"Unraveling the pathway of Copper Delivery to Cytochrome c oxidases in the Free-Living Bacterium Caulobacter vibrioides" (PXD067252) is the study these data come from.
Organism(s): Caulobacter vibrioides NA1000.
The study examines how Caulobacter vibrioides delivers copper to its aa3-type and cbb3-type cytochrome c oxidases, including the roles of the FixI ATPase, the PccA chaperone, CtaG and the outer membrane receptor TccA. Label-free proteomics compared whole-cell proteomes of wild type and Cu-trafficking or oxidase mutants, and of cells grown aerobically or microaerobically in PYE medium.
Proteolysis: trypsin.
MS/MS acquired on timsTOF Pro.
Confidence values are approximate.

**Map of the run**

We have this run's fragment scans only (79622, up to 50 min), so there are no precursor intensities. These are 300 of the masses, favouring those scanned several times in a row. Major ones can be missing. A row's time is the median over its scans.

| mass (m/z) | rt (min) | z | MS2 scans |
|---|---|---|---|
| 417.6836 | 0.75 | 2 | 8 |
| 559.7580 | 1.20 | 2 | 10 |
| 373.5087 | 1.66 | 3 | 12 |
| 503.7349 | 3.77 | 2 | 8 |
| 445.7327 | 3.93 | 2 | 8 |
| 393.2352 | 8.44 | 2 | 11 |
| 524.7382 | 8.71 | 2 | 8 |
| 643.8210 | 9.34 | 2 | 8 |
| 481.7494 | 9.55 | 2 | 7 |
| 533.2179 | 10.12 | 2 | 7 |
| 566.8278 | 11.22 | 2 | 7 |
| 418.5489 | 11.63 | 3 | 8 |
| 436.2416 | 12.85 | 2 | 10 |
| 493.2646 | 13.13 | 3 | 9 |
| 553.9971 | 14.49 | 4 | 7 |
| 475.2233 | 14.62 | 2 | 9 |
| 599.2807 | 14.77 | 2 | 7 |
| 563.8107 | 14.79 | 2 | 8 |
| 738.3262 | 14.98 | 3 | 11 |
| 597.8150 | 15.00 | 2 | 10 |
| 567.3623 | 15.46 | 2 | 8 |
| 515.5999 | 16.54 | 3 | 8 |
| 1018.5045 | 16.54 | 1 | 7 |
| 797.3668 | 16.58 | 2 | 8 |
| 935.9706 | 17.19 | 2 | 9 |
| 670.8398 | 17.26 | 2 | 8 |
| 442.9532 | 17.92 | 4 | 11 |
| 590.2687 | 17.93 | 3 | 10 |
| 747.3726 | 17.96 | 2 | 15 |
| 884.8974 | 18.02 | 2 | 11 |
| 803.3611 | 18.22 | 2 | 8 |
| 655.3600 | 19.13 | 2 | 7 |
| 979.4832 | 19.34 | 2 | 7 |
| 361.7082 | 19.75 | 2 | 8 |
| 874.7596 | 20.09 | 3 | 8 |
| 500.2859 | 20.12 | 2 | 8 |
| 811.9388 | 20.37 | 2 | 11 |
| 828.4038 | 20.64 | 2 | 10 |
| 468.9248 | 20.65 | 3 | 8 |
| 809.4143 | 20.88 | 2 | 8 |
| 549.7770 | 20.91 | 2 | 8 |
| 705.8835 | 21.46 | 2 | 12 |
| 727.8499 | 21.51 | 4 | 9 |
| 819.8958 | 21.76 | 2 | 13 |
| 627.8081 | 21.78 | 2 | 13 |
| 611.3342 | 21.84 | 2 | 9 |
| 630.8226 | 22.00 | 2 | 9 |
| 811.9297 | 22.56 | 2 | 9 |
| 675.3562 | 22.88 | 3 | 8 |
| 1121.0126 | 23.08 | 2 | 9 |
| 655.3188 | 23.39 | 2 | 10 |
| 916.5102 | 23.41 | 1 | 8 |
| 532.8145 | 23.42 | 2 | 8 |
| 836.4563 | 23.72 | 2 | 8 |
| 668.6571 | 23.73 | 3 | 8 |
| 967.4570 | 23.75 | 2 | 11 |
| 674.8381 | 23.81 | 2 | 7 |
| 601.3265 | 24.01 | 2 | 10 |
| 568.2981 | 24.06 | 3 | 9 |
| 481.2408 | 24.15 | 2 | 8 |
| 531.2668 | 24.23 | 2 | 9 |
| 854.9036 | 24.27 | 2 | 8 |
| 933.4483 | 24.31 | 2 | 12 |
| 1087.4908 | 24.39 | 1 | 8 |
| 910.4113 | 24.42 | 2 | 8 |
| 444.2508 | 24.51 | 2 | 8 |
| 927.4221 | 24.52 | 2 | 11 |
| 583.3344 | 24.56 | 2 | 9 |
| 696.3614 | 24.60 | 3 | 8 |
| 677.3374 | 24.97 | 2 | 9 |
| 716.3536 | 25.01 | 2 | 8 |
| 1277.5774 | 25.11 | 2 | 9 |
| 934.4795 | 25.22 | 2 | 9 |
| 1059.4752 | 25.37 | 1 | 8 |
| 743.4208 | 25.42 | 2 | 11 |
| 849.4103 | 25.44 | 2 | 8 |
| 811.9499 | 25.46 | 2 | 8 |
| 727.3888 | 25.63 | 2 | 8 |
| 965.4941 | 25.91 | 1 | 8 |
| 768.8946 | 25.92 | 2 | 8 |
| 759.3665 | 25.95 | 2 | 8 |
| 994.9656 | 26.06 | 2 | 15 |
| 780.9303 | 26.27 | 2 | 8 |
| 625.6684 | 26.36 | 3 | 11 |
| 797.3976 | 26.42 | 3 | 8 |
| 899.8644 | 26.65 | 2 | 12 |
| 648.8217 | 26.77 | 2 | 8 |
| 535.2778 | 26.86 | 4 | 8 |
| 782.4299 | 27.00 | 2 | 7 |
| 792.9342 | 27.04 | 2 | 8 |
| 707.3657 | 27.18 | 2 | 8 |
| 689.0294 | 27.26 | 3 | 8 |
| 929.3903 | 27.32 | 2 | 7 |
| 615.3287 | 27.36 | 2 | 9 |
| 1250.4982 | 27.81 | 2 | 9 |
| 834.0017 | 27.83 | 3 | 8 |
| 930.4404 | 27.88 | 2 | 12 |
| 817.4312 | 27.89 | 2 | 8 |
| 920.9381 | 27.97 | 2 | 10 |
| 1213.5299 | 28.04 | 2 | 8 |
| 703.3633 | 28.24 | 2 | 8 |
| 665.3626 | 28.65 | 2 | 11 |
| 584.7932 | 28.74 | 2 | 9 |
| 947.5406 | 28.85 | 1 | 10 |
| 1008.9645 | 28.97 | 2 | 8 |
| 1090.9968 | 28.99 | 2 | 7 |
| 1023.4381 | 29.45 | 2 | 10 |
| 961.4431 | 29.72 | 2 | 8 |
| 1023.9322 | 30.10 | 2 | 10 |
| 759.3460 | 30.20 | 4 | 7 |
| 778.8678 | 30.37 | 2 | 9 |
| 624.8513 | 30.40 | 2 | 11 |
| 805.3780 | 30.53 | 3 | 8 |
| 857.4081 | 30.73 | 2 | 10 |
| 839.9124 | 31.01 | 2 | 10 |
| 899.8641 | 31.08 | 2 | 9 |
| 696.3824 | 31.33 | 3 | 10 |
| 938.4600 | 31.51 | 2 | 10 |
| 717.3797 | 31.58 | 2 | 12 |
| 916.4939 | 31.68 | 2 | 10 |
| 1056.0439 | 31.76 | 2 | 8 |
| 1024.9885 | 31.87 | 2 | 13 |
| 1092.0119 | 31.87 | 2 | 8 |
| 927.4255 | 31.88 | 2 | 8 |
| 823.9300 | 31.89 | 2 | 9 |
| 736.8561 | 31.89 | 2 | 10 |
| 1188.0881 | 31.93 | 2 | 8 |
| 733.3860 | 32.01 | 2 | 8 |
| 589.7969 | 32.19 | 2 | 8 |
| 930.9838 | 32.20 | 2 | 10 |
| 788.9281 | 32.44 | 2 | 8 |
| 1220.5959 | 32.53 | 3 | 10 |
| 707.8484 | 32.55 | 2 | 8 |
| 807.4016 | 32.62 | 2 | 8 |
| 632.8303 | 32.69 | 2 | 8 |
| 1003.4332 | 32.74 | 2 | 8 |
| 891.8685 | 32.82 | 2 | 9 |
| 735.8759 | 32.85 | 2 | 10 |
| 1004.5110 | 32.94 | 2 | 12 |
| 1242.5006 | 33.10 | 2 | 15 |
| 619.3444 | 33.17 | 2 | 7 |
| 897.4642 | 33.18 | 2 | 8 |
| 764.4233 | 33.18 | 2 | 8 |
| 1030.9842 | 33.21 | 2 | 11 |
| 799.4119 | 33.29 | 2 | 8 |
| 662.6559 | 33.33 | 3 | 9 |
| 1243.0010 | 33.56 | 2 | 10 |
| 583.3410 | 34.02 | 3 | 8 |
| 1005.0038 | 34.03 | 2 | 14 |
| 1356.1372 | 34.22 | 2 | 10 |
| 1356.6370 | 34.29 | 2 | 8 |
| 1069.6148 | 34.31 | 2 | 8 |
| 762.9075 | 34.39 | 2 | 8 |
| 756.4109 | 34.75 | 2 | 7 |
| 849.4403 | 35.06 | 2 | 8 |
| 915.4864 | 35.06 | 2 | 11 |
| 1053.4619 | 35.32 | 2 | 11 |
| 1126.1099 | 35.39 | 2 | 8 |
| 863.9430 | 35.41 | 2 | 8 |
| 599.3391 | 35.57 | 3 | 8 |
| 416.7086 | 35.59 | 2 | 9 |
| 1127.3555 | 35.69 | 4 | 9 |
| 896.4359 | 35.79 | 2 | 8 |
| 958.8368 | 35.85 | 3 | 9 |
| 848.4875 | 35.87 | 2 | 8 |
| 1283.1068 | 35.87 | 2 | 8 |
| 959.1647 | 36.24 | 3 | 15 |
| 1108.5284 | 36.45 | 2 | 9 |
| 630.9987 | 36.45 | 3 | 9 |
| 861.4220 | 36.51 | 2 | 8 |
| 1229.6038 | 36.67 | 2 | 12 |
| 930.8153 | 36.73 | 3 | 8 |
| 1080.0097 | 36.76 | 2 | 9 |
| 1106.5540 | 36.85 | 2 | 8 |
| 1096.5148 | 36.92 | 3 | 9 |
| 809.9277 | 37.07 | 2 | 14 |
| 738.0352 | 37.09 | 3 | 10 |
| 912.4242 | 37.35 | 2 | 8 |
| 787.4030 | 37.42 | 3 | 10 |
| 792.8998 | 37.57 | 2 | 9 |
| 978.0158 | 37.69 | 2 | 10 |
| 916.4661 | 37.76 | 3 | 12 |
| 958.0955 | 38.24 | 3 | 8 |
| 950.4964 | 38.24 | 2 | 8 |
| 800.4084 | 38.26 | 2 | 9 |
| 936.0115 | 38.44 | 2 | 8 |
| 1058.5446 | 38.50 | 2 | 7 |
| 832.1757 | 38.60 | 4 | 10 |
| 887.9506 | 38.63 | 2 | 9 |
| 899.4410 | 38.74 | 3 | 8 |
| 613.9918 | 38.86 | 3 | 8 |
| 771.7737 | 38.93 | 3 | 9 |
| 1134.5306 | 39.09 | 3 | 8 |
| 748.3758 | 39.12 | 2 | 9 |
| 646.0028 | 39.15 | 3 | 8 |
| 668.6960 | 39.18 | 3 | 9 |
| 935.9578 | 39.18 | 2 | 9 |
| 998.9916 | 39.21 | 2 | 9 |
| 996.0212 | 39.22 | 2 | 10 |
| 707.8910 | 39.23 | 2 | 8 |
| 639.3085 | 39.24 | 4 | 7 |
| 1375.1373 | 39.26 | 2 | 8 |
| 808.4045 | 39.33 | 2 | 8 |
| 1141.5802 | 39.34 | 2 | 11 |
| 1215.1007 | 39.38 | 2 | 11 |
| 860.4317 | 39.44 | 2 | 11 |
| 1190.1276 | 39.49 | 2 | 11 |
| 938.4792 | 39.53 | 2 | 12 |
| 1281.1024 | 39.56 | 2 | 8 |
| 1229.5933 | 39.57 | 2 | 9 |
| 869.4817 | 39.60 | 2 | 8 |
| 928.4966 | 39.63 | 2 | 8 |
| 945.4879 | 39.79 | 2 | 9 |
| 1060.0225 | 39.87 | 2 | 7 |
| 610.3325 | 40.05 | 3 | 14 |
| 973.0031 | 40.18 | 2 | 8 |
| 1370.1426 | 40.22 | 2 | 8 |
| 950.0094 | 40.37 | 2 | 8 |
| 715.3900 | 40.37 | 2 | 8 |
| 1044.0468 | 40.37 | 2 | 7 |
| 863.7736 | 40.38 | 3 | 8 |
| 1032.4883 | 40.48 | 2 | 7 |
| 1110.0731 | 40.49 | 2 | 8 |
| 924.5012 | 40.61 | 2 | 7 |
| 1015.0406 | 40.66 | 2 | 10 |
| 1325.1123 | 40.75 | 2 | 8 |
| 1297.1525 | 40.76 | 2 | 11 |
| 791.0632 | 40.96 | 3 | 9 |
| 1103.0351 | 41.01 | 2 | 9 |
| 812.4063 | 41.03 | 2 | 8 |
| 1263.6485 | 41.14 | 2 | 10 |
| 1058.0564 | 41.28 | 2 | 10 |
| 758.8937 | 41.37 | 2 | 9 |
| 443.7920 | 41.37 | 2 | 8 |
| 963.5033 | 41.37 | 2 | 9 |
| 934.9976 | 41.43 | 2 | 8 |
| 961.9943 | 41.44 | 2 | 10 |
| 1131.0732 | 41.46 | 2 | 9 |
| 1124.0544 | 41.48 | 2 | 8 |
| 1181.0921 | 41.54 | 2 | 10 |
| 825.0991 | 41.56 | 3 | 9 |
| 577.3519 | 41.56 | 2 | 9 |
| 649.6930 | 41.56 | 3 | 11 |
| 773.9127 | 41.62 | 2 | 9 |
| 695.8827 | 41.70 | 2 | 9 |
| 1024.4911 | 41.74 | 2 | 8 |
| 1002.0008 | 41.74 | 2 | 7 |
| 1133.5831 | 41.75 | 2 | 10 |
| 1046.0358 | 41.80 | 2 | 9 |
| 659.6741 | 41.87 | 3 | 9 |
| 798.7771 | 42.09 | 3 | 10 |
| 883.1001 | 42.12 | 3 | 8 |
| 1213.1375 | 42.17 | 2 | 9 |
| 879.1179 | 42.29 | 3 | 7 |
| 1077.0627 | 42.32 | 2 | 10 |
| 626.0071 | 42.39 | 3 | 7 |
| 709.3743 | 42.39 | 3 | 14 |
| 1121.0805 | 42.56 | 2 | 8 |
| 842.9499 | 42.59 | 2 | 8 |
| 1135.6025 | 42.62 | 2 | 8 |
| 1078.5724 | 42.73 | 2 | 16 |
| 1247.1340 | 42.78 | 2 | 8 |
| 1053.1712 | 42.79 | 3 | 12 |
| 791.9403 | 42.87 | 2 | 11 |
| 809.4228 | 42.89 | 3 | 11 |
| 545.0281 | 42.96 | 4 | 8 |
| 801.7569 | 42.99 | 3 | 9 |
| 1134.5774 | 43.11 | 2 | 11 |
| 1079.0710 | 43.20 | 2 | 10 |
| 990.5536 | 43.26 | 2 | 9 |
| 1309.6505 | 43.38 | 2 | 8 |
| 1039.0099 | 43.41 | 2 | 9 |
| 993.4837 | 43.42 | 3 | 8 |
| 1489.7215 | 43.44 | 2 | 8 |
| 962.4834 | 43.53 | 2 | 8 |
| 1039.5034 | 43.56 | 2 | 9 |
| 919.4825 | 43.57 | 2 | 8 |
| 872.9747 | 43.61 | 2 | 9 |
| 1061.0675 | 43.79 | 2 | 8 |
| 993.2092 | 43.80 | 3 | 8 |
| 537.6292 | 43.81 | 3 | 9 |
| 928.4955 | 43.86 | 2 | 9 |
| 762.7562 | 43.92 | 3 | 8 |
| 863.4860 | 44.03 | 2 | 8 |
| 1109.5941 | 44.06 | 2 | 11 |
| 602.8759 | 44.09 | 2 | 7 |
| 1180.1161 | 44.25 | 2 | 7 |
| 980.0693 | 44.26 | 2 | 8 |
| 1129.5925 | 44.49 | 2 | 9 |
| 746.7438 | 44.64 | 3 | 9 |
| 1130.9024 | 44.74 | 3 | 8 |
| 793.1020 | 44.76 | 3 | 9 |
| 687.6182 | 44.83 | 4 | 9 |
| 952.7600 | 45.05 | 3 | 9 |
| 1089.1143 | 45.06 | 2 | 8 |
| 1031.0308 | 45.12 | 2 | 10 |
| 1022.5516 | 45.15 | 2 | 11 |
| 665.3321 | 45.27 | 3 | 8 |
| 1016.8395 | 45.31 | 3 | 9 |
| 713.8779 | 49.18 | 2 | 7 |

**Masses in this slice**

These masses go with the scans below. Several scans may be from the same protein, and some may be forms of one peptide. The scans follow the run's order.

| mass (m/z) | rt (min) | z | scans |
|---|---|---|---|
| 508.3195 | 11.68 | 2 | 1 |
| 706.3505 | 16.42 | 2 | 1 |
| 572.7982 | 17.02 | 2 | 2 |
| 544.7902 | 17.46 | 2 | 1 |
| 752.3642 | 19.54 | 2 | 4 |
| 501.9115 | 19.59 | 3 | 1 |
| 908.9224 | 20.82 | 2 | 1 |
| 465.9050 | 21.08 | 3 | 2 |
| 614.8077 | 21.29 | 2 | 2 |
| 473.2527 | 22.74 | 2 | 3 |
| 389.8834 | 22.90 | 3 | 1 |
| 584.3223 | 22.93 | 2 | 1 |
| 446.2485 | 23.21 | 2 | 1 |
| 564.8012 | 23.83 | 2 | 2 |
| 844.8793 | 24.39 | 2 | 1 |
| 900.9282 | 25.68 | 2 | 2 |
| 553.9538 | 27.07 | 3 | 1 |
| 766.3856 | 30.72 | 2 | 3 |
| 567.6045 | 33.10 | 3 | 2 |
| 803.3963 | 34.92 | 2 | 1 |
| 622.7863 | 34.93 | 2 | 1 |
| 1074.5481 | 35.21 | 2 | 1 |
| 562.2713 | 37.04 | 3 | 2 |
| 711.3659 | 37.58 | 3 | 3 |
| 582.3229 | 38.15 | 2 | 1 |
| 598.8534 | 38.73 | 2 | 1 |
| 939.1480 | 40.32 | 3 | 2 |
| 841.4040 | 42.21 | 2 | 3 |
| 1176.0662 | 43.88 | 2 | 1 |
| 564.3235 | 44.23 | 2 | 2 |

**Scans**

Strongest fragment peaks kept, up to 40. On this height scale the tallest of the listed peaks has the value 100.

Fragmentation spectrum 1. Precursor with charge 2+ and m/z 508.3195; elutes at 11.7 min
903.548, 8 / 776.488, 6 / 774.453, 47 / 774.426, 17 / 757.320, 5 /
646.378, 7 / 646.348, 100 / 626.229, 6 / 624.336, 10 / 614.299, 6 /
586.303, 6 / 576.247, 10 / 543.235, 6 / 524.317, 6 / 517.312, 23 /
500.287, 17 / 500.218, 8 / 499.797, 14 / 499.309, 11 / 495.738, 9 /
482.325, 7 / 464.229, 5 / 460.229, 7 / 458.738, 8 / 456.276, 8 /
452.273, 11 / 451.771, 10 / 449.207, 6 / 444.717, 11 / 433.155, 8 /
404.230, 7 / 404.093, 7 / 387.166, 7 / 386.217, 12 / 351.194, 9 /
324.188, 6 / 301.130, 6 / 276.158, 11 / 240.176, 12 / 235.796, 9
Best hit: IKKEIGTAR (prob. 0.99)
Protein: Cell shape-determining protein MreB (mreB, A0A0H3C7V4)
Peak assignments:
y4 404.230
y5 517.312
y6 646.348
y7 774.453
y8 2+ 451.771
y4-H2O 386.217
y5-NH3 500.287
p-H2O 2+ 499.309
p-NH3 2+ 499.797
y8 2+ iso1 452.273

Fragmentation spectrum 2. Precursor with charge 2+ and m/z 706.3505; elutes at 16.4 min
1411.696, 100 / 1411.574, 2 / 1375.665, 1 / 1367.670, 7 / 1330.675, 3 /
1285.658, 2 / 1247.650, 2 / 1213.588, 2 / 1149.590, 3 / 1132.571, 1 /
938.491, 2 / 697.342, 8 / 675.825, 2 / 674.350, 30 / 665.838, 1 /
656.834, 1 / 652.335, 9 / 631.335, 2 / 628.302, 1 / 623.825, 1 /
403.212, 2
Best hit: TPGHM(+15.99)EAIRPMR (prob. 0.60); else none of these (prob. 0.40)
Protein: Cell shape-determining protein MreB (mreB, A0A0H3C7V4), if the peptide is right
Peak assignments:
y3 403.212
y10 1213.588
y10-CH4SO 1149.590
p-CH4SO 2+ 674.350
p-H2O 2+ 697.342
p 1411.696

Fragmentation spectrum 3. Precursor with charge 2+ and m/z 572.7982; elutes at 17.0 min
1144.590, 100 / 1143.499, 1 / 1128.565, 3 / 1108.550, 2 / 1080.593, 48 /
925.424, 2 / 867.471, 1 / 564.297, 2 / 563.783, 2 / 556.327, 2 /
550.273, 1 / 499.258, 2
Best hit: GRDLM(+15.99)QGVPR (prob. 0.60); else none of these (prob. 0.40)
Protein: Cell shape-determining protein MreB (mreB, A0A0H3C7V4), if the peptide is right
Peak assignments:
y5 556.327
y8-CH4SO 867.471
p-H2O 2+ 563.783
p 1144.590

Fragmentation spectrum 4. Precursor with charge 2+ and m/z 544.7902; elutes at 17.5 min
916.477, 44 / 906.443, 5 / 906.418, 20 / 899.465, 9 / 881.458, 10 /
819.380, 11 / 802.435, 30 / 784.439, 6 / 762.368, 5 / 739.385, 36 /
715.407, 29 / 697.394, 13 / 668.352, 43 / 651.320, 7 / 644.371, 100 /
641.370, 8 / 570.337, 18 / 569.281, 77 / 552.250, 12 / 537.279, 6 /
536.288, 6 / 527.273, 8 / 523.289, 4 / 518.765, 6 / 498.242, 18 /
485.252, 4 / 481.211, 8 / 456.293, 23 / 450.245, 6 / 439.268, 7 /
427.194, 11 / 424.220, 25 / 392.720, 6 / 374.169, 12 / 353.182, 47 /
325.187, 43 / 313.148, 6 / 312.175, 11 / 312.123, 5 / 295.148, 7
Best hit: TANSATSPALR (prob. 0.99)
Protein: D-mannonate oxidoreductase (CCNA_01554, A0A0H3C9R1)
Peak assignments:
y4 456.293
y6 644.371
y7 715.407
y8 802.435
y9 916.477
b4 374.169
y4-NH3 439.268
y7-H2O 697.394
y8-H2O 784.439
y8-H2O 2+ 392.720
y9-NH3 899.465
y10-H2O 2+ 485.252
b5-H2O 427.194

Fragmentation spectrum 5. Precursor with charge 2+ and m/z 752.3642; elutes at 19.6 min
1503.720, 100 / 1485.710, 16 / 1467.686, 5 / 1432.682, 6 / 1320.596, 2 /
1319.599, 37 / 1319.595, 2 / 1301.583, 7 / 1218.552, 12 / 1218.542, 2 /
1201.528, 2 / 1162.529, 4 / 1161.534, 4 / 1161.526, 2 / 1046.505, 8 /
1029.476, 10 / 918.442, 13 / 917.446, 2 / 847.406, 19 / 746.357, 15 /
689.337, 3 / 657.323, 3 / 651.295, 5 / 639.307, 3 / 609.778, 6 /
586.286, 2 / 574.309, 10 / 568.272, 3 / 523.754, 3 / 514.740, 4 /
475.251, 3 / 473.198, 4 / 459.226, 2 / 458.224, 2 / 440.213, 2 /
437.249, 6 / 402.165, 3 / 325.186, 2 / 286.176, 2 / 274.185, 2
Best hit: ALTGDQATGDHYVR (prob. 0.99)
Protein: Anti-anti sigma factor/receiver protein PhyR (phyR, A0A0H3CBZ6)
Peak assignments:
y2 274.185
y3 437.249
y4 574.309
y5 689.337
y6 746.357
y7 847.406
y8 918.442
y9 1046.505
y9 2+ 523.754
y10 1161.526
y11 1218.552
y11 2+ 609.778
y12 1319.599
y13 1432.682
b3 286.176
b5 458.224
b6 586.286
b7 657.323
y9-NH3 1029.476
y11-NH3 1201.528
y12-H2O 1301.583
y12-H2O 2+ 651.295
b4-H2O 325.186
b5-H2O 440.213
b6-H2O 568.272
b7-H2O 639.307
p 1503.720
int(TGDQ) 402.165
y12 iso1 1320.596

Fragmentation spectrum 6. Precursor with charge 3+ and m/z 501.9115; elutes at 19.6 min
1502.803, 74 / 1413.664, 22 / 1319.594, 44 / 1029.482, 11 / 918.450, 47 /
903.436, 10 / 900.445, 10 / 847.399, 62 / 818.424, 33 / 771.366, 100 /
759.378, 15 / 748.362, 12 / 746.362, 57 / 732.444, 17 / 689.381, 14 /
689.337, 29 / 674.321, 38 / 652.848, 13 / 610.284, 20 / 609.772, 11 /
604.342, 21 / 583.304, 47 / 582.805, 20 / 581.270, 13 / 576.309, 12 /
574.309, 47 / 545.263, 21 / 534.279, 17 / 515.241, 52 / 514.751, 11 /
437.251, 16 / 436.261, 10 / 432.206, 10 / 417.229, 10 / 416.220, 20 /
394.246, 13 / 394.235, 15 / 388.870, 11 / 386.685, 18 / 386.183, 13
Same neutral mass as scan 5, at another charge and at about the same time. Recurring here: scan 5's y3, y4, y5, y6, y7, y8, y11 2+ and y12.
Best hit: ALTGDQATGDHYVR (prob. 0.99)
Protein: Anti-anti sigma factor/receiver protein PhyR (phyR, A0A0H3CBZ6)
Peak assignments:
y3 437.251
y4 574.309
y5 689.337
y6 746.362
y7 847.399
y8 918.450
y10 2+ 581.270
y11 2+ 609.772
y12 1319.594
y8-H2O 900.445
y9-NH3 1029.482
y9-H2O 2+ 514.751
y9-NH3 2+ 515.241

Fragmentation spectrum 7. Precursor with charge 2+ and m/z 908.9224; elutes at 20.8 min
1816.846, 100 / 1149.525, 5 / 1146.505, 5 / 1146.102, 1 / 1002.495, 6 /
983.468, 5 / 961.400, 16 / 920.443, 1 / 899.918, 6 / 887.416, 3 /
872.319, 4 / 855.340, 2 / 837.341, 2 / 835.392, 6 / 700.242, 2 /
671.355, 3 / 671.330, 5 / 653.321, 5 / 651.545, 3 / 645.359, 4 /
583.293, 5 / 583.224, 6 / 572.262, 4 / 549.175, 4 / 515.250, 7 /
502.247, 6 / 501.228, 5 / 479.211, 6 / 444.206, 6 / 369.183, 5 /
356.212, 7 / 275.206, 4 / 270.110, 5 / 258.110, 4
Best hit: VASEQGVYPADM(+15.99)DYKK (prob. 0.90)
Protein: ABC transporter substrate-binding protein (CCNA_02716, A0A0H3CCW7)
Peak assignments:
y2 275.206
y9 1146.505
b5 515.250
b6 572.262
b7 671.330
b10 1002.495
b7-H2O 653.321
p-H2O 2+ 899.918

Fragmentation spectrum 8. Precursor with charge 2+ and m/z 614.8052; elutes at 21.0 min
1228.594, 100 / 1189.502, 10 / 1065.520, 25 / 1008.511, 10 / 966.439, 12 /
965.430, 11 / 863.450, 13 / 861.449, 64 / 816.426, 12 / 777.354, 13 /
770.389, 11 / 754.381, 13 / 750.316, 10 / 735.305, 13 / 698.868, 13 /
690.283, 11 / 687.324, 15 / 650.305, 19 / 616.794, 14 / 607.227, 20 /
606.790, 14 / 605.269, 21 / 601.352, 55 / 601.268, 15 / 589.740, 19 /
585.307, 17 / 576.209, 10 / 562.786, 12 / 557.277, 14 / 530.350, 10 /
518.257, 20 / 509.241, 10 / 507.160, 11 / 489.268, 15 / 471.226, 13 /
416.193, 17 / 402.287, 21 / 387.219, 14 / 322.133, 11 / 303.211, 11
Best hit: YGFTDDQVRK (prob. 0.99)
Protein: ABC transporter substrate-binding protein (CCNA_02716, A0A0H3CCW7)
Peak assignments:
y2 303.211
y3 402.287
y4 530.350
y7 861.449
y8 1008.511
y9 1065.520
p 1228.594

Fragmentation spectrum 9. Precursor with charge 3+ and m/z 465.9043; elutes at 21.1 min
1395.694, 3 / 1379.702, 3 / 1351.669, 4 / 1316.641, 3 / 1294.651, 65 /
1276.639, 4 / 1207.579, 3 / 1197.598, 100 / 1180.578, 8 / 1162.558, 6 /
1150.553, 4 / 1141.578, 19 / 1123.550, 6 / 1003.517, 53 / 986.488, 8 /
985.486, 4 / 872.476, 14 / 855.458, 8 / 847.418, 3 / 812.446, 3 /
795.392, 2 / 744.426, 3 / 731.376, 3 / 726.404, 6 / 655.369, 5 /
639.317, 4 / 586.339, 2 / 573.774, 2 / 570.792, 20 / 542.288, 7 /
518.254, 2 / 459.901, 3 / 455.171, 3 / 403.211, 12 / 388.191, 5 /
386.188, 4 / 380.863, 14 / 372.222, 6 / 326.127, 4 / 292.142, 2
Best hit: TPGHMEAIRPMR (prob. 0.99)
Protein: Cell shape-determining protein MreB (mreB, A0A0H3C7V4)
Peak assignments:
y3 403.211
y6 2+ 372.222
y7 872.476
y8 1003.517
y9 2+ 570.792
y9 3+ 380.863
y10 1197.598
y11 1294.651
y3-NH3 386.188
y4-NH3 542.288
y5-NH3 655.369
y6-NH3 726.404
y7-NH3 855.458
y8-NH3 986.488
y9-NH3 1123.550
y10-NH3 1180.578
y11-H2O 1276.639
y11-NH3 2+ 639.317
p-H2O 3+ 459.901
p 1395.694
int(PGH) 292.142
int(GHM) 326.127
int(GHME) 455.171

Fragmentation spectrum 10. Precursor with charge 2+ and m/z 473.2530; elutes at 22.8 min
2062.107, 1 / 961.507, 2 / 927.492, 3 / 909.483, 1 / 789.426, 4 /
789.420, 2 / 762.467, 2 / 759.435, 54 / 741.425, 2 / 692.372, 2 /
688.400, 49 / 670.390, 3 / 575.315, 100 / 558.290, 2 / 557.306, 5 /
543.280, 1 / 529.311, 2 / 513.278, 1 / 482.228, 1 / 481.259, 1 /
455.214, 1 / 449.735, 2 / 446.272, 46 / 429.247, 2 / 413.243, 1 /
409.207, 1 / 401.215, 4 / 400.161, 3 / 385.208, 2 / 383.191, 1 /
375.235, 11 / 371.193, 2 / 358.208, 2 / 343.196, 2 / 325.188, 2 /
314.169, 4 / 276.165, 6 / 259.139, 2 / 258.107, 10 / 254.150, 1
Best hit: GEALEAVTR (prob. 0.99)
Protein: Anti-anti sigma factor/receiver protein PhyR (phyR, A0A0H3CBZ6)
Peak assignments:
y2 276.165
y3 375.235
y4 446.272
y5 575.315
y6 688.400
y7 759.435
b3 258.107
b4 371.193
y2-NH3 259.139
y3-NH3 358.208
y4-NH3 429.247
y5-H2O 557.306
y5-NH3 558.290
y6-H2O 670.390
y7-H2O 741.425
b5-H2O 482.228
a4 343.196
int(EAL) 314.169
int(ALEA) 385.208

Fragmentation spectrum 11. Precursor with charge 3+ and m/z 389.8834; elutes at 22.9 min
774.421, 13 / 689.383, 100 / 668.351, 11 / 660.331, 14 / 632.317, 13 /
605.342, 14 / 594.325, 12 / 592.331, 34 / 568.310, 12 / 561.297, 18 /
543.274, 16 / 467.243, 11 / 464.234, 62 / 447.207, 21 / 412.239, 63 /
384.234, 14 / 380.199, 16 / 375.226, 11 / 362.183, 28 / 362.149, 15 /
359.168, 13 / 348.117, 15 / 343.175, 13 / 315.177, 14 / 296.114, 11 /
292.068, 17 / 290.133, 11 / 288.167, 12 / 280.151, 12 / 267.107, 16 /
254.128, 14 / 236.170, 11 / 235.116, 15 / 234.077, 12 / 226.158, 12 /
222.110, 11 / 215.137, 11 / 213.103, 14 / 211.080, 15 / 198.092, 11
Best hit: VLEHPKWMK (prob. 0.90)
Protein: Cell shape-determining protein MreB (mreB, A0A0H3C7V4)
Peak assignments:
y3 464.234
y4 592.331
y5 689.383
y3-NH3 447.207
int(PKWM) 543.274

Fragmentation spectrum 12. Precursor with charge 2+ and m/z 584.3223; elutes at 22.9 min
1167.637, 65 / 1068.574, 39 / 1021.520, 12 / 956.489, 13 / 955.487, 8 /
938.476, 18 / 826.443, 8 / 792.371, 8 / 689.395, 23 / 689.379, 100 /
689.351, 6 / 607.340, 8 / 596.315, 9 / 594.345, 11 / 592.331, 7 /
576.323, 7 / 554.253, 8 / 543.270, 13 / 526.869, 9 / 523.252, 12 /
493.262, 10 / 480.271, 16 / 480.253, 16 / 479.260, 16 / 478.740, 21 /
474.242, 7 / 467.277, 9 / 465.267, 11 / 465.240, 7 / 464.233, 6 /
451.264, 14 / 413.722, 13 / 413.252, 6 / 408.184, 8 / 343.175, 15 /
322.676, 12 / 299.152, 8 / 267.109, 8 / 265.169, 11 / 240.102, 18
The same neutral mass as scan 11, in a different charge state and at about the same time. Recurring here: that scan's y3, y4 and y5.
Best hit: VLEHPKWMK (prob. 0.99)
Protein: Cell shape-determining protein MreB (mreB, A0A0H3C7V4)
Peak assignments:
y3 464.233
y4 592.331
y5 689.379
y6 826.443
y6 2+ 413.722
y7 955.487
y8 1068.574
b4 479.260
b5 576.323
b8 1021.520
a4 451.264
p 1167.637

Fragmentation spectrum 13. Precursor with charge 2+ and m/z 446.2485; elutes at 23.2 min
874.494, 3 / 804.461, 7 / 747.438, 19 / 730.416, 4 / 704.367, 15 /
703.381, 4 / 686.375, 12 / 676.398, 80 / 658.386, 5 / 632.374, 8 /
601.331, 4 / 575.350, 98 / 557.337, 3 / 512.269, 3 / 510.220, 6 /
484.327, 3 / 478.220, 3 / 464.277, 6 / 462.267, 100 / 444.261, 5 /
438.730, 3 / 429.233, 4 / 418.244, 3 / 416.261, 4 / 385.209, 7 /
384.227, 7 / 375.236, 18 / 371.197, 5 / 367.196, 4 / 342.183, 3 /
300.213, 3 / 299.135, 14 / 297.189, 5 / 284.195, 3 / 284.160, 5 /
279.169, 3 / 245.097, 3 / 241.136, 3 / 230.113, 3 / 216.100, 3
Best hit: SGATLSSLR (prob. 0.99)
Protein: Homoserine kinase (thrB, B8H4W6)
Peak assignments:
y3 375.236
y4 462.267
y5 575.350
y6 676.398
y7 747.438
y8 804.461
b3 216.100
y4-H2O 444.261
y5-H2O 557.337
y5-H2O 2+ 279.169
y6-H2O 658.386
y7-NH3 730.416
b4-H2O 299.135
int(GAT) 230.113

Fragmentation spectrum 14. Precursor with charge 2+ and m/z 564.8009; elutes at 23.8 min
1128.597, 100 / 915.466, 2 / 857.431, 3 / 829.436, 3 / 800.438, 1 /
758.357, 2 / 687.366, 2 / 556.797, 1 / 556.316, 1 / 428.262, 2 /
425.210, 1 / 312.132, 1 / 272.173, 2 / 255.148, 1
Best hit: GRDLMQGVPR (prob. 0.90)
Protein: Cell shape-determining protein MreB (mreB, A0A0H3C7V4)
Peak assignments:
y2 272.173
y4 428.262
y5 556.316
y6 687.366
y7 800.438
y8 915.466
b7 758.357
b8 857.431
y2-NH3 255.148
b3-NH3 312.132
b4-NH3 425.210
a8 829.436
p 1128.597

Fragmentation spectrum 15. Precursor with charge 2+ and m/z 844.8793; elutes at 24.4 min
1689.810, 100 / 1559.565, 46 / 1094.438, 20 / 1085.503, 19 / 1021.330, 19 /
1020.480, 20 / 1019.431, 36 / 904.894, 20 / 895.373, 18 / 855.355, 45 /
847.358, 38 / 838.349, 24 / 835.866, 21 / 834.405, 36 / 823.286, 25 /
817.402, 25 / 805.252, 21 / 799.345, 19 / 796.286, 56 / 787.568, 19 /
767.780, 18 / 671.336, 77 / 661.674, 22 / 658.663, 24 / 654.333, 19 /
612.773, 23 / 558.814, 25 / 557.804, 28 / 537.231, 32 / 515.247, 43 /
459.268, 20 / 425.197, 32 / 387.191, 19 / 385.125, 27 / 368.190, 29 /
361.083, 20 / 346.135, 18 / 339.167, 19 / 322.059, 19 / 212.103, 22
Best hit: VASEQGVYPADM(+15.99)DYK (prob. 0.90)
Protein: ABC transporter substrate-binding protein (CCNA_02716, A0A0H3CCW7)
Peak assignments:
y3 425.197
y7 855.355
b4 387.191
b5 515.247
b7 671.336
b8 834.405
p-H2O 2+ 835.866

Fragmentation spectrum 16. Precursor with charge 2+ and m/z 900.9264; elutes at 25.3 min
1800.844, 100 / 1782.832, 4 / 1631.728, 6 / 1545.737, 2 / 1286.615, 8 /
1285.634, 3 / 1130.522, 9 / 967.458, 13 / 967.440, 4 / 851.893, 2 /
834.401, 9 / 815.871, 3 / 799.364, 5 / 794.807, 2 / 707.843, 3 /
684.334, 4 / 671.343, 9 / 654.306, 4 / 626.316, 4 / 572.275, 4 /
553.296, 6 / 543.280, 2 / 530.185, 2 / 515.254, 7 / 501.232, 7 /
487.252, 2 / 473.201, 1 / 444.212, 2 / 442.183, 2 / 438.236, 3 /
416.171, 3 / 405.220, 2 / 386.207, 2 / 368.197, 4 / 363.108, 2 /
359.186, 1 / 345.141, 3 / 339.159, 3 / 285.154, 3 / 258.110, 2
Against scan 7, the neutral mass is about 15.99 Da lighter. The peaks in common include that scan's b5, b6 and b7. Shifted by that mass: that scan's y9 to 1130.522.
Best hit: VASEQGVYPADMDYKK (prob. 0.99)
Protein: ABC transporter substrate-binding protein (CCNA_02716, A0A0H3CCW7)
Peak assignments:
y4 553.296
y5 684.334
y6 799.364
y8 967.458
y9 1130.522
y11 1286.615
y12 2+ 707.843
y14 2+ 815.871
b5 515.254
b6 572.275
b7 671.343
b8 834.401
b7-NH3 654.306
a5 487.252
p 1800.844
int(SEQ) 345.141

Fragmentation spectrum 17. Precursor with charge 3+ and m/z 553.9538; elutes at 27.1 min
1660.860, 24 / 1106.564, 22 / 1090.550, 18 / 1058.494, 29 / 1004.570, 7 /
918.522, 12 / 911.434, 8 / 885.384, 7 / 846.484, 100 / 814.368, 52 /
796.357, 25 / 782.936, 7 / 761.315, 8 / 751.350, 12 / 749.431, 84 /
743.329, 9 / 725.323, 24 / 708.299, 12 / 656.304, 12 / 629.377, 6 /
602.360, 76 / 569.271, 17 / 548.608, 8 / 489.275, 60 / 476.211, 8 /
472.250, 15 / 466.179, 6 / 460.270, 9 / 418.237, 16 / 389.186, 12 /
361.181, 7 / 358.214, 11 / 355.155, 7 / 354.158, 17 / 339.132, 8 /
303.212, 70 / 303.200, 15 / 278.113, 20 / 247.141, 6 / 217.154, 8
Best hit: KYNYSSAPFLADKR (prob. 0.99)
Protein: ABC transporter substrate-binding protein (CCNA_02716, A0A0H3CCW7)
Peak assignments:
y2 303.212
y3 418.237
y4 489.275
y5 602.360
y6 749.431
y7 846.484
y9 1004.570
b4 569.271
b5 656.304
b6 743.329
b7 814.368
b8 911.434
b9 1058.494
y4-NH3 472.250
b3-NH3 389.186
b6-H2O 725.323
b7-H2O 796.357
int(YN) 278.113
int(PFL) 358.214

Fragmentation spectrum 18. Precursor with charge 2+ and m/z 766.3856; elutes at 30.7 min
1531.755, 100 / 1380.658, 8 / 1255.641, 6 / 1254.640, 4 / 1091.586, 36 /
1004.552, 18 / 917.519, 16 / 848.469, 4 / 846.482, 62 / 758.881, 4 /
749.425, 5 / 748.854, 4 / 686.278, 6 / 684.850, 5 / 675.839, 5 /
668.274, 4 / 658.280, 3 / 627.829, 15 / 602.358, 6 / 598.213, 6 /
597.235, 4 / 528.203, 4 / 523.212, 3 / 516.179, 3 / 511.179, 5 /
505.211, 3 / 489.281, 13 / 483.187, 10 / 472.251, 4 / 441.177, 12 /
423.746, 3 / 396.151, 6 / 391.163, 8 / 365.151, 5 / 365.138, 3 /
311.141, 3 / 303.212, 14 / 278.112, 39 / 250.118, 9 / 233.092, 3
Compared with scan 17, this peptide measures about 128.08 Da lighter. Recurring here: that scan's y2, y4, y5, y6, y7 and y9. Moved by the same mass: that scan's b4 to 441.177 (b3 here), b7 to 686.278 (b6 here).
Best hit: YNYSSAPFLADKR (prob. 0.99)
Protein: ABC transporter substrate-binding protein (CCNA_02716, A0A0H3CCW7)
Peak assignments:
y2 303.212
y4 489.281
y5 602.358
y6 749.425
y7 846.482
y7 2+ 423.746
y8 917.519
y9 1004.552
y10 1091.586
y11 1254.640
y11 2+ 627.829
y12 2+ 684.850
b2 278.112
b3 441.177
b4 528.203
b6 686.278
y4-NH3 472.251
y12-H2O 2+ 675.839
b4-NH3 511.179
b5-H2O 597.235
b5-NH3 598.213
b6-H2O 668.274
a2 250.118
a6 658.280
p 1531.755
y11 iso1 1255.641

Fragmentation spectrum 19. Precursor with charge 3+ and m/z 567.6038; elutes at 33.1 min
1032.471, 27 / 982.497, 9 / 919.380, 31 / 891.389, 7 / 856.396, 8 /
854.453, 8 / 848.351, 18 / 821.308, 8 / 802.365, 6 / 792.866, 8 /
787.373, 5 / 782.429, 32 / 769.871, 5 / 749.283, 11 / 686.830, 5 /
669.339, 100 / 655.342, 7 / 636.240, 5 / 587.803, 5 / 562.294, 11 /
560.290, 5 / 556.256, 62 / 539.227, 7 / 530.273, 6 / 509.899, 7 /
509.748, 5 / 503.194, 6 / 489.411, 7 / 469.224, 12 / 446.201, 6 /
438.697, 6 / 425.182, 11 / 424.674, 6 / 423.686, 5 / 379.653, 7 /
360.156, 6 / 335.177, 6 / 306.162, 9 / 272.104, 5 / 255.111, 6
Best hit: VGGDKM(+15.99)DEAIISYMR (prob. 0.99)
Protein: Cell shape-determining protein MreB (mreB, A0A0H3C7V4)
Peak assignments:
y2 306.162
y3 469.224
y4 556.256
y5 669.339
y5 2+ 335.177
y6 782.429
y8 982.497
y11 2+ 686.830
b7 2+ 360.156
b8 848.351
b8 2+ 424.674
b9 919.380
b10 1032.471
y4-NH3 539.227
y14-NH3 2+ 792.866
a9 891.389

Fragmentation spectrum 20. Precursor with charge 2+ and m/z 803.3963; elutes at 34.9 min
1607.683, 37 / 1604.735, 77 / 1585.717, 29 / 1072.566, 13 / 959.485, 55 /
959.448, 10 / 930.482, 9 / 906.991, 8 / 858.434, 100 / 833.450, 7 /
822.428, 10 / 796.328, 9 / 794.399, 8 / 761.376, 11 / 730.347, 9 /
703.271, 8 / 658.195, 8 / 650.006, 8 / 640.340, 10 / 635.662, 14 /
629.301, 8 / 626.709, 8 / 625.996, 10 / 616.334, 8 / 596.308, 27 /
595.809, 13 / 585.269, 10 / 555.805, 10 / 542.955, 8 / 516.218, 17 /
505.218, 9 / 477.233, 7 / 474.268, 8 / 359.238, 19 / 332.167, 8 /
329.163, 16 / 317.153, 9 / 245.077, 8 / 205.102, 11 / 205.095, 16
Best hit: TMVDSITPATDDALR (prob. 0.99)
Protein: D-mannonate oxidoreductase (CCNA_01554, A0A0H3C9R1)
Peak assignments:
y3 359.238
y4 474.268
y7 761.376
y8 858.434
y9 959.485
y10 1072.566
b3 332.167
b5-H2O 516.218
b6-H2O 629.301
b7-H2O 730.347
a2 205.102
p-H2O 2+ 794.399

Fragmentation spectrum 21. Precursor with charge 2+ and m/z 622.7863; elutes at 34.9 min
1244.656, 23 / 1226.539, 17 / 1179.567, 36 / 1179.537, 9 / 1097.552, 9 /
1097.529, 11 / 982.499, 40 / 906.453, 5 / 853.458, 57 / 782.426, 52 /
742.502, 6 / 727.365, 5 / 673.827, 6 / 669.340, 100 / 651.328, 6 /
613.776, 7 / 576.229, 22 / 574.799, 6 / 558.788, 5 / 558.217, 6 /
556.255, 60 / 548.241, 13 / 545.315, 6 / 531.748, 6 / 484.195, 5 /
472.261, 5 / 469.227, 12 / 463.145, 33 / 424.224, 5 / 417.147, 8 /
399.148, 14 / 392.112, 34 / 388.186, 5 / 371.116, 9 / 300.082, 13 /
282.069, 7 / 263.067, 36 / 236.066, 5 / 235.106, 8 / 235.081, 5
Relative to scan 19, this peptide measures about 456.23 Da lighter. Recurring here: that scan's y3, y4, y5, y6 and y8. Moved by the same mass: that scan's b8 to 392.112 (b3 here), b9 to 463.145 (b4 here), b10 to 576.229 (b5 here).
Best hit: M(+15.99)DEAIISYMR (prob. 0.99)
Protein: Cell shape-determining protein MreB (mreB, A0A0H3C7V4)
Peak assignments:
y3 469.227
y4 556.255
y5 669.340
y6 782.426
y7 853.458
y8 982.499
y9 1097.529
b2 263.067
b3 392.112
b4 463.145
b5 576.229
y5-H2O 651.328
b4-CH4SO 399.148
b5-H2O 558.217
a5 548.241
p-H2O 2+ 613.776

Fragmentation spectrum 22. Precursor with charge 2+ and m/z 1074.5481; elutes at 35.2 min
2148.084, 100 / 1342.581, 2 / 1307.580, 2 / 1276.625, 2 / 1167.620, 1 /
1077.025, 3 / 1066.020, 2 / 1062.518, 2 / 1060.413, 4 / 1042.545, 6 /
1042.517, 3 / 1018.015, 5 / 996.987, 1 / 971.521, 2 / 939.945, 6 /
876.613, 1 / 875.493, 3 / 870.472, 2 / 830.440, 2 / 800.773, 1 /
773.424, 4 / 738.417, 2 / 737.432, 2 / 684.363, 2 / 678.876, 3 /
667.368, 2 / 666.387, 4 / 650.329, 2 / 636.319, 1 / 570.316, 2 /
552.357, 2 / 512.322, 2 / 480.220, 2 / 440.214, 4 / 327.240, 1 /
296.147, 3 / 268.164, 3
Best hit: DPQVLIAHPDQGINGIADM(+15.99)K (prob. 0.90)
Protein: ABC transporter substrate-binding protein (CCNA_02716, A0A0H3CCW7)
Peak assignments:
y4 480.220
y6 650.329
y10 1062.518
b4 440.214
b6 666.387
b7 737.432
b9 971.521
b12 2+ 636.319
b17 2+ 870.472
b13-NH3 2+ 684.363
p-CH4SO 2+ 1042.545
p-NH3 2+ 1066.020
p 2148.084

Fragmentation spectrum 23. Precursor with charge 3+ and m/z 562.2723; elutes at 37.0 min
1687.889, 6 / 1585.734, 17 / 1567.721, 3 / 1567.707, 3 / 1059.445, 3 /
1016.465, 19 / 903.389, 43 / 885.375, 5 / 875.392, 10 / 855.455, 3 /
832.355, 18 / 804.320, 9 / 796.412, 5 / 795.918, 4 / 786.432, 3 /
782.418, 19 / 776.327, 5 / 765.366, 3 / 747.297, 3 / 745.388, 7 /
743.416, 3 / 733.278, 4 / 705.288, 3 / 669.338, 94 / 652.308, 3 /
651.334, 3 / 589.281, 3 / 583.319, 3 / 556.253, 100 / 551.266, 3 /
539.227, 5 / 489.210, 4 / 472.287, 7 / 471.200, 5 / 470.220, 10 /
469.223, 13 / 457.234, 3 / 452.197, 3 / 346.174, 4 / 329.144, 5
Relative to scan 19, this peptide measures about 15.99 Da lighter. The peaks in common include scan 19's y3, y4, y5 and y6. Moved by the same mass: that scan's b8 to 832.355, b9 to 903.389, b10 to 1016.465.
Best hit: VGGDKMDEAIISYMR (prob. 0.99)
Protein: Cell shape-determining protein MreB (mreB, A0A0H3C7V4)
Peak assignments:
y3 469.223
y4 556.253
y5 669.338
y6 782.418
y14 1585.734
b4 329.144
b5 457.234
b8 832.355
b9 903.389
b9 2+ 452.197
b10 1016.465
y4-NH3 539.227
y5-H2O 651.334
y5-NH3 652.308
y14-H2O 1567.721
b9-H2O 885.375
a9 875.392

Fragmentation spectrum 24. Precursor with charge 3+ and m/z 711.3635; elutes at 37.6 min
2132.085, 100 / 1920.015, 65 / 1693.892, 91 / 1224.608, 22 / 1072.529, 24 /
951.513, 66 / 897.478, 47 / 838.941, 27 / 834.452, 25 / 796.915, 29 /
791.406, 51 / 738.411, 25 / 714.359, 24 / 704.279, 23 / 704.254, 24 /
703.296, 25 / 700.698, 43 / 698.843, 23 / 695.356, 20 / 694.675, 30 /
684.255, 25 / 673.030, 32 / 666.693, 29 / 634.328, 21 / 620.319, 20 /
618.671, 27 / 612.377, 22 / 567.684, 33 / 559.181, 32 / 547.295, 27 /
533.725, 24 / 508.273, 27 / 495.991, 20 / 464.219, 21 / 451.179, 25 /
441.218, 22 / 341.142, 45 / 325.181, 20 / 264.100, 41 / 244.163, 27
Best hit: DPQVLIAHPDQGINGIADMK (prob. 0.60); else none of these (prob. 0.40)
Protein: ABC transporter substrate-binding protein (CCNA_02716, A0A0H3CCW7), if the peptide is right
Peak assignments:
y4 464.219
y6 634.328
y18 1920.015
b3 341.142
y18-H2O 2+ 951.513
p 2132.085

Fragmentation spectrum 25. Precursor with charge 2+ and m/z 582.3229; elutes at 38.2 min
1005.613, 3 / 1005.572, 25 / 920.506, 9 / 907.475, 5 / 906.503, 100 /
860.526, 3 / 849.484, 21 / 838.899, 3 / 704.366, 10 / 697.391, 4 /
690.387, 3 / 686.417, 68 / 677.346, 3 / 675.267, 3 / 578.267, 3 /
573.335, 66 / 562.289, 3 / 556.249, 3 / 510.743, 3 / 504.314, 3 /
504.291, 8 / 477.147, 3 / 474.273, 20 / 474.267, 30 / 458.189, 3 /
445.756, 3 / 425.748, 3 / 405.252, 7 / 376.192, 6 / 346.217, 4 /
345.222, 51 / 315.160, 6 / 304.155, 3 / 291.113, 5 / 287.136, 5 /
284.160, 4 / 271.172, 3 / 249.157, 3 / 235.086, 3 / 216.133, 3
Best hit: SAVGYLVEGLR (prob. 0.99)
Protein: D-mannonate oxidoreductase (CCNA_01554, A0A0H3C9R1)
Peak assignments:
y3 345.222
y4 474.267
y5 573.335
y6 686.417
y7 849.484
y8 906.503
y9 1005.572
b4 315.160
b7 690.387
y2-NH3 271.172

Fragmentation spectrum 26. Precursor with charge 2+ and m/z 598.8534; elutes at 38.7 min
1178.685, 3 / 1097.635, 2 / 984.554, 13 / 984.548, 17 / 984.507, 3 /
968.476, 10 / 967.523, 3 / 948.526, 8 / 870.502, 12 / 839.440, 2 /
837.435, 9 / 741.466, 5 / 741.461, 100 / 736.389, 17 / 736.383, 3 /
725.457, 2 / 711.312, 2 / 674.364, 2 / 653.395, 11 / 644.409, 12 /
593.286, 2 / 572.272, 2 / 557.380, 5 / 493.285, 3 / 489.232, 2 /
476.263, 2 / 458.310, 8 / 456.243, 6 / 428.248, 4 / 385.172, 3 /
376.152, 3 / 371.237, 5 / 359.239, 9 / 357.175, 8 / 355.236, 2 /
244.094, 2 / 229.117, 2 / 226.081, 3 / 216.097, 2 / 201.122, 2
Best hit: VLNEPSVVALR (prob. 0.99)
Protein: Cell shape-determining protein MreB (mreB, A0A0H3C7V4)
Peak assignments:
y3 359.239
y4 458.310
y5 557.380
y6 644.409
y7 741.461
y7 2+ 371.237
y8 870.502
y9 984.548
y10 1097.635
b4 456.243
y9-NH3 967.523
a4 428.248
int(NE-CO) 216.097
int(NE-H2O) 226.081
int(NE) 244.094
int(LNE) 357.175

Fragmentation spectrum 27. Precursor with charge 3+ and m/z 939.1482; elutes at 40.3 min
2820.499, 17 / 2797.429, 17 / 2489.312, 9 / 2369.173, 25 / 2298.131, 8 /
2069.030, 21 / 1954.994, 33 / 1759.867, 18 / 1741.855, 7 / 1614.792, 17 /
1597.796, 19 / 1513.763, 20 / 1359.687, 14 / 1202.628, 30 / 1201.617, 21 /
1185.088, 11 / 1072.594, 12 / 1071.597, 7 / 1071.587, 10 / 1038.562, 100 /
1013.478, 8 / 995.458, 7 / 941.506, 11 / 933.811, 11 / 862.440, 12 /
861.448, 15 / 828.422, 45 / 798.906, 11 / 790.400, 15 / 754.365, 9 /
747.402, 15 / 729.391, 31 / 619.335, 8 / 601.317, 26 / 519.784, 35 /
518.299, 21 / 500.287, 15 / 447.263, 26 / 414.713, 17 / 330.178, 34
Best hit: FTVVATQNPIEQQGTYPLPEAQLDR (prob. 0.99)
Protein: MoxR-like ATPase (CCNA_00601, A0A0H3C7C5)
Peak assignments:
y7 828.422
y7 2+ 414.713
y8 941.506
y9 1038.562
y9 2+ 519.784
y10 1201.617
y10 2+ 601.317
y12 1359.687
y17 1954.994
y18 2069.030
y20 2298.131
y21 2369.173
y21 2+ 1185.088
b4 447.263
b5 518.299
b6 619.335
b7 747.402
b8 861.448
b10 1071.587
b14 1513.763
b15 1614.792
b3-H2O 330.178
b5-H2O 500.287
b7-H2O 729.391
b15-NH3 1597.796
b16-H2O 1759.867
b10 iso1 1072.594
y10 iso1 1202.628

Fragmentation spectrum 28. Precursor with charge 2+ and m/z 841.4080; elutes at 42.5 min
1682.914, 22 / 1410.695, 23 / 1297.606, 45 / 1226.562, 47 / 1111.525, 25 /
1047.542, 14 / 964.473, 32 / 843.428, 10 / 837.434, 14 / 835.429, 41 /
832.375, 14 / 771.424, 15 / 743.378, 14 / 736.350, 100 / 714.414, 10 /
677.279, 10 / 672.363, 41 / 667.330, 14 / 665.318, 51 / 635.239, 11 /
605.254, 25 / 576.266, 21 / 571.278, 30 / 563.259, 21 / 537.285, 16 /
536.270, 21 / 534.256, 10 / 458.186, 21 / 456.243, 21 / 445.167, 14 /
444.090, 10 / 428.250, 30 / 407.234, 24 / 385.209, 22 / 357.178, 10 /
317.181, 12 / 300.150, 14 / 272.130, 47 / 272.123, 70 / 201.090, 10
Best hit: DGVIADFEVAEEM(+15.99)IK (prob. 0.99)
Protein: Cell shape-determining protein MreB (mreB, A0A0H3C7V4)
Peak assignments:
y3 407.234
y4 536.270
y5 665.318
y6 736.350
y7 835.429
y8 964.473
y9 1111.525
y10 1226.562
y11 1297.606
y12 1410.695
b3 272.123
b4 385.209
b5 456.243
b6 571.278
y7-CH4SO 771.424
y9-CH4SO 1047.542
a5 428.250

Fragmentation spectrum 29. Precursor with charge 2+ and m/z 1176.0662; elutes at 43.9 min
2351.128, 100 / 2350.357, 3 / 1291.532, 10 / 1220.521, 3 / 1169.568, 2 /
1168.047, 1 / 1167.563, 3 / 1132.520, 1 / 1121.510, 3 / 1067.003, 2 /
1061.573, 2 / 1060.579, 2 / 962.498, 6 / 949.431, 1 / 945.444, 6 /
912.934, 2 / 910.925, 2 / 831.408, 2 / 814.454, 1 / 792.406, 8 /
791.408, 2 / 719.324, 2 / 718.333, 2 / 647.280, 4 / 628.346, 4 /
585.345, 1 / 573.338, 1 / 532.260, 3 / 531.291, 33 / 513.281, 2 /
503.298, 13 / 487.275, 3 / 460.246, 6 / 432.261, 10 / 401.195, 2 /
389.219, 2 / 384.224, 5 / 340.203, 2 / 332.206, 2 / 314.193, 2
Best hit: FAAGLAPYAVVAC(+57.02)DNLADNGWR (prob. 0.99)
Protein: D-mannonate oxidoreductase (CCNA_01554, A0A0H3C9R1)
Peak assignments:
y4 532.260
y5 647.280
y6 718.333
y7 831.408
y8 945.444
y10 1220.521
y11 1291.532
y16 2+ 910.925
y20 2+ 1067.003
b5 460.246
b6 531.291
b7 628.346
b8 791.408
b11 1060.579
y3-NH3 401.195
b6-H2O 513.281
a5 432.261
a6 503.298
p-NH3 2+ 1167.563
p 2351.128

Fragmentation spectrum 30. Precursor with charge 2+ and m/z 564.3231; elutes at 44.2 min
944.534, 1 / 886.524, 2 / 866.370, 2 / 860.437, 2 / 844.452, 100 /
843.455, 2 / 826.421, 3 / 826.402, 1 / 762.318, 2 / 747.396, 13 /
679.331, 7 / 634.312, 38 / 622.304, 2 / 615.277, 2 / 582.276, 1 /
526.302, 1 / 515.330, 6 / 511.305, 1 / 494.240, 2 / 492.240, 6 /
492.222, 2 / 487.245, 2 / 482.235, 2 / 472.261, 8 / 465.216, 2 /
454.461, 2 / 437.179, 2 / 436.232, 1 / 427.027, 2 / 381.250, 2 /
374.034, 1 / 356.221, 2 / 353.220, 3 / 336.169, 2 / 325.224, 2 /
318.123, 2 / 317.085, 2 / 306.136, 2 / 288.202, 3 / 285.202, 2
Best hit: LAVPLAAWMR (prob. 0.99)
Protein: D-mannonate oxidoreductase (CCNA_01554, A0A0H3C9R1)
Peak assignments:
y3 492.240
y5 634.312
y6 747.396
y7 844.452
y8 2+ 472.261
b4 381.250
int(PLAA) 353.220

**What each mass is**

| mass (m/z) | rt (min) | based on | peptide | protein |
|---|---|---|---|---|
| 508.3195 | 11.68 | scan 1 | IKKEIGTAR | mreB |
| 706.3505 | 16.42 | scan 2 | TPGHM(+15.99)EAIRPMR (uncertain) | mreB, if the peptide is right |
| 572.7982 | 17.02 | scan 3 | GRDLM(+15.99)QGVPR (uncertain) | mreB, if the peptide is right |
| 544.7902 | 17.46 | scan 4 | TANSATSPALR | D-mannonate oxidoreductase (A0A0H3C9R1) |
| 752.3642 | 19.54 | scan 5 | ALTGDQATGDHYVR | phyR |
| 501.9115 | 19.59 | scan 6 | ALTGDQATGDHYVR | phyR |
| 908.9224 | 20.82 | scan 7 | VASEQGVYPADM(+15.99)DYKK | ABC transporter substrate-binding protein (A0A0H3CCW7) |
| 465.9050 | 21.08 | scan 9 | TPGHMEAIRPMR | mreB |
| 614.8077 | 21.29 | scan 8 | YGFTDDQVRK | ABC transporter substrate-binding protein (A0A0H3CCW7) |
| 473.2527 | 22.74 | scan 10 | GEALEAVTR | phyR |
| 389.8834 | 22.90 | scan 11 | VLEHPKWMK | mreB |
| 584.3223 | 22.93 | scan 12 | VLEHPKWMK | mreB |
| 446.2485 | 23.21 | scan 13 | SGATLSSLR | thrB |
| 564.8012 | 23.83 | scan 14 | GRDLMQGVPR | mreB |
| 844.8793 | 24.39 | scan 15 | VASEQGVYPADM(+15.99)DYK | ABC transporter substrate-binding protein (A0A0H3CCW7) |
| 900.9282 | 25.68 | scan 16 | VASEQGVYPADMDYKK | ABC transporter substrate-binding protein (A0A0H3CCW7) |
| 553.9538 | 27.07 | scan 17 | KYNYSSAPFLADKR | ABC transporter substrate-binding protein (A0A0H3CCW7) |
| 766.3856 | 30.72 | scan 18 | YNYSSAPFLADKR | ABC transporter substrate-binding protein (A0A0H3CCW7) |
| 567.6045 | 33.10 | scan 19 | VGGDKM(+15.99)DEAIISYMR | mreB |
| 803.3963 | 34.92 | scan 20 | TMVDSITPATDDALR | D-mannonate oxidoreductase (A0A0H3C9R1) |
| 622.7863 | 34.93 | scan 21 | M(+15.99)DEAIISYMR | mreB |
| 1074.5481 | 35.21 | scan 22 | DPQVLIAHPDQGINGIADM(+15.99)K | ABC transporter substrate-binding protein (A0A0H3CCW7) |
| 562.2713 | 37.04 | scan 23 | VGGDKMDEAIISYMR | mreB |
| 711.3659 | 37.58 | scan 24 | DPQVLIAHPDQGINGIADMK (uncertain) | ABC transporter substrate-binding protein (A0A0H3CCW7), if the peptide is right |
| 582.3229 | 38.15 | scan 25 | SAVGYLVEGLR | D-mannonate oxidoreductase (A0A0H3C9R1) |
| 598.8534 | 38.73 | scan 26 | VLNEPSVVALR | mreB |
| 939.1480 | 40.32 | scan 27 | FTVVATQNPIEQQGTYPLPEAQLDR | MoxR-like ATPase (A0A0H3C7C5) |
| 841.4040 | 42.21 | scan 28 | DGVIADFEVAEEM(+15.99)IK | mreB |
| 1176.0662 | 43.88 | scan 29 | FAAGLAPYAVVAC(+57.02)DNLADNGWR | D-mannonate oxidoreductase (A0A0H3C9R1) |
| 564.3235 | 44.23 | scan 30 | LAVPLAAWMR | D-mannonate oxidoreductase (A0A0H3C9R1) |

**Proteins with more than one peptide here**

- Scans 1, 9, 11, 12, 14, 19, 21, 23, 26 and 28: 8 peptides of Cell shape-determining protein MreB (mreB, A0A0H3C7V4). These scans cover residues 32-42, 64-90, 186-200, 215-223, 237-246 and 331-339 of its 347 residues. Scans 2 and 3 may belong here too.
- Scans 4, 20, 25, 29 and 30: 5 peptides of D-mannonate oxidoreductase (CCNA_01554, A0A0H3C9R1). These scans cover residues 2-12, 167-177, 180-201, 230-244 and 406-415 of its 482 residues.
- Scans 5, 6 and 10: 2 peptides of Anti-anti sigma factor/receiver protein PhyR (phyR, A0A0H3CBZ6). These scans cover residues 20-33 and 175-183 of its 266 residues.
- Scans 7, 8, 15, 16, 17, 18 and 22: 6 peptides of ABC transporter substrate-binding protein (CCNA_02716, A0A0H3CCW7). These scans cover residues 118-137, 159-181 and 308-323 of its 334 residues. Scan 24 may belong here too.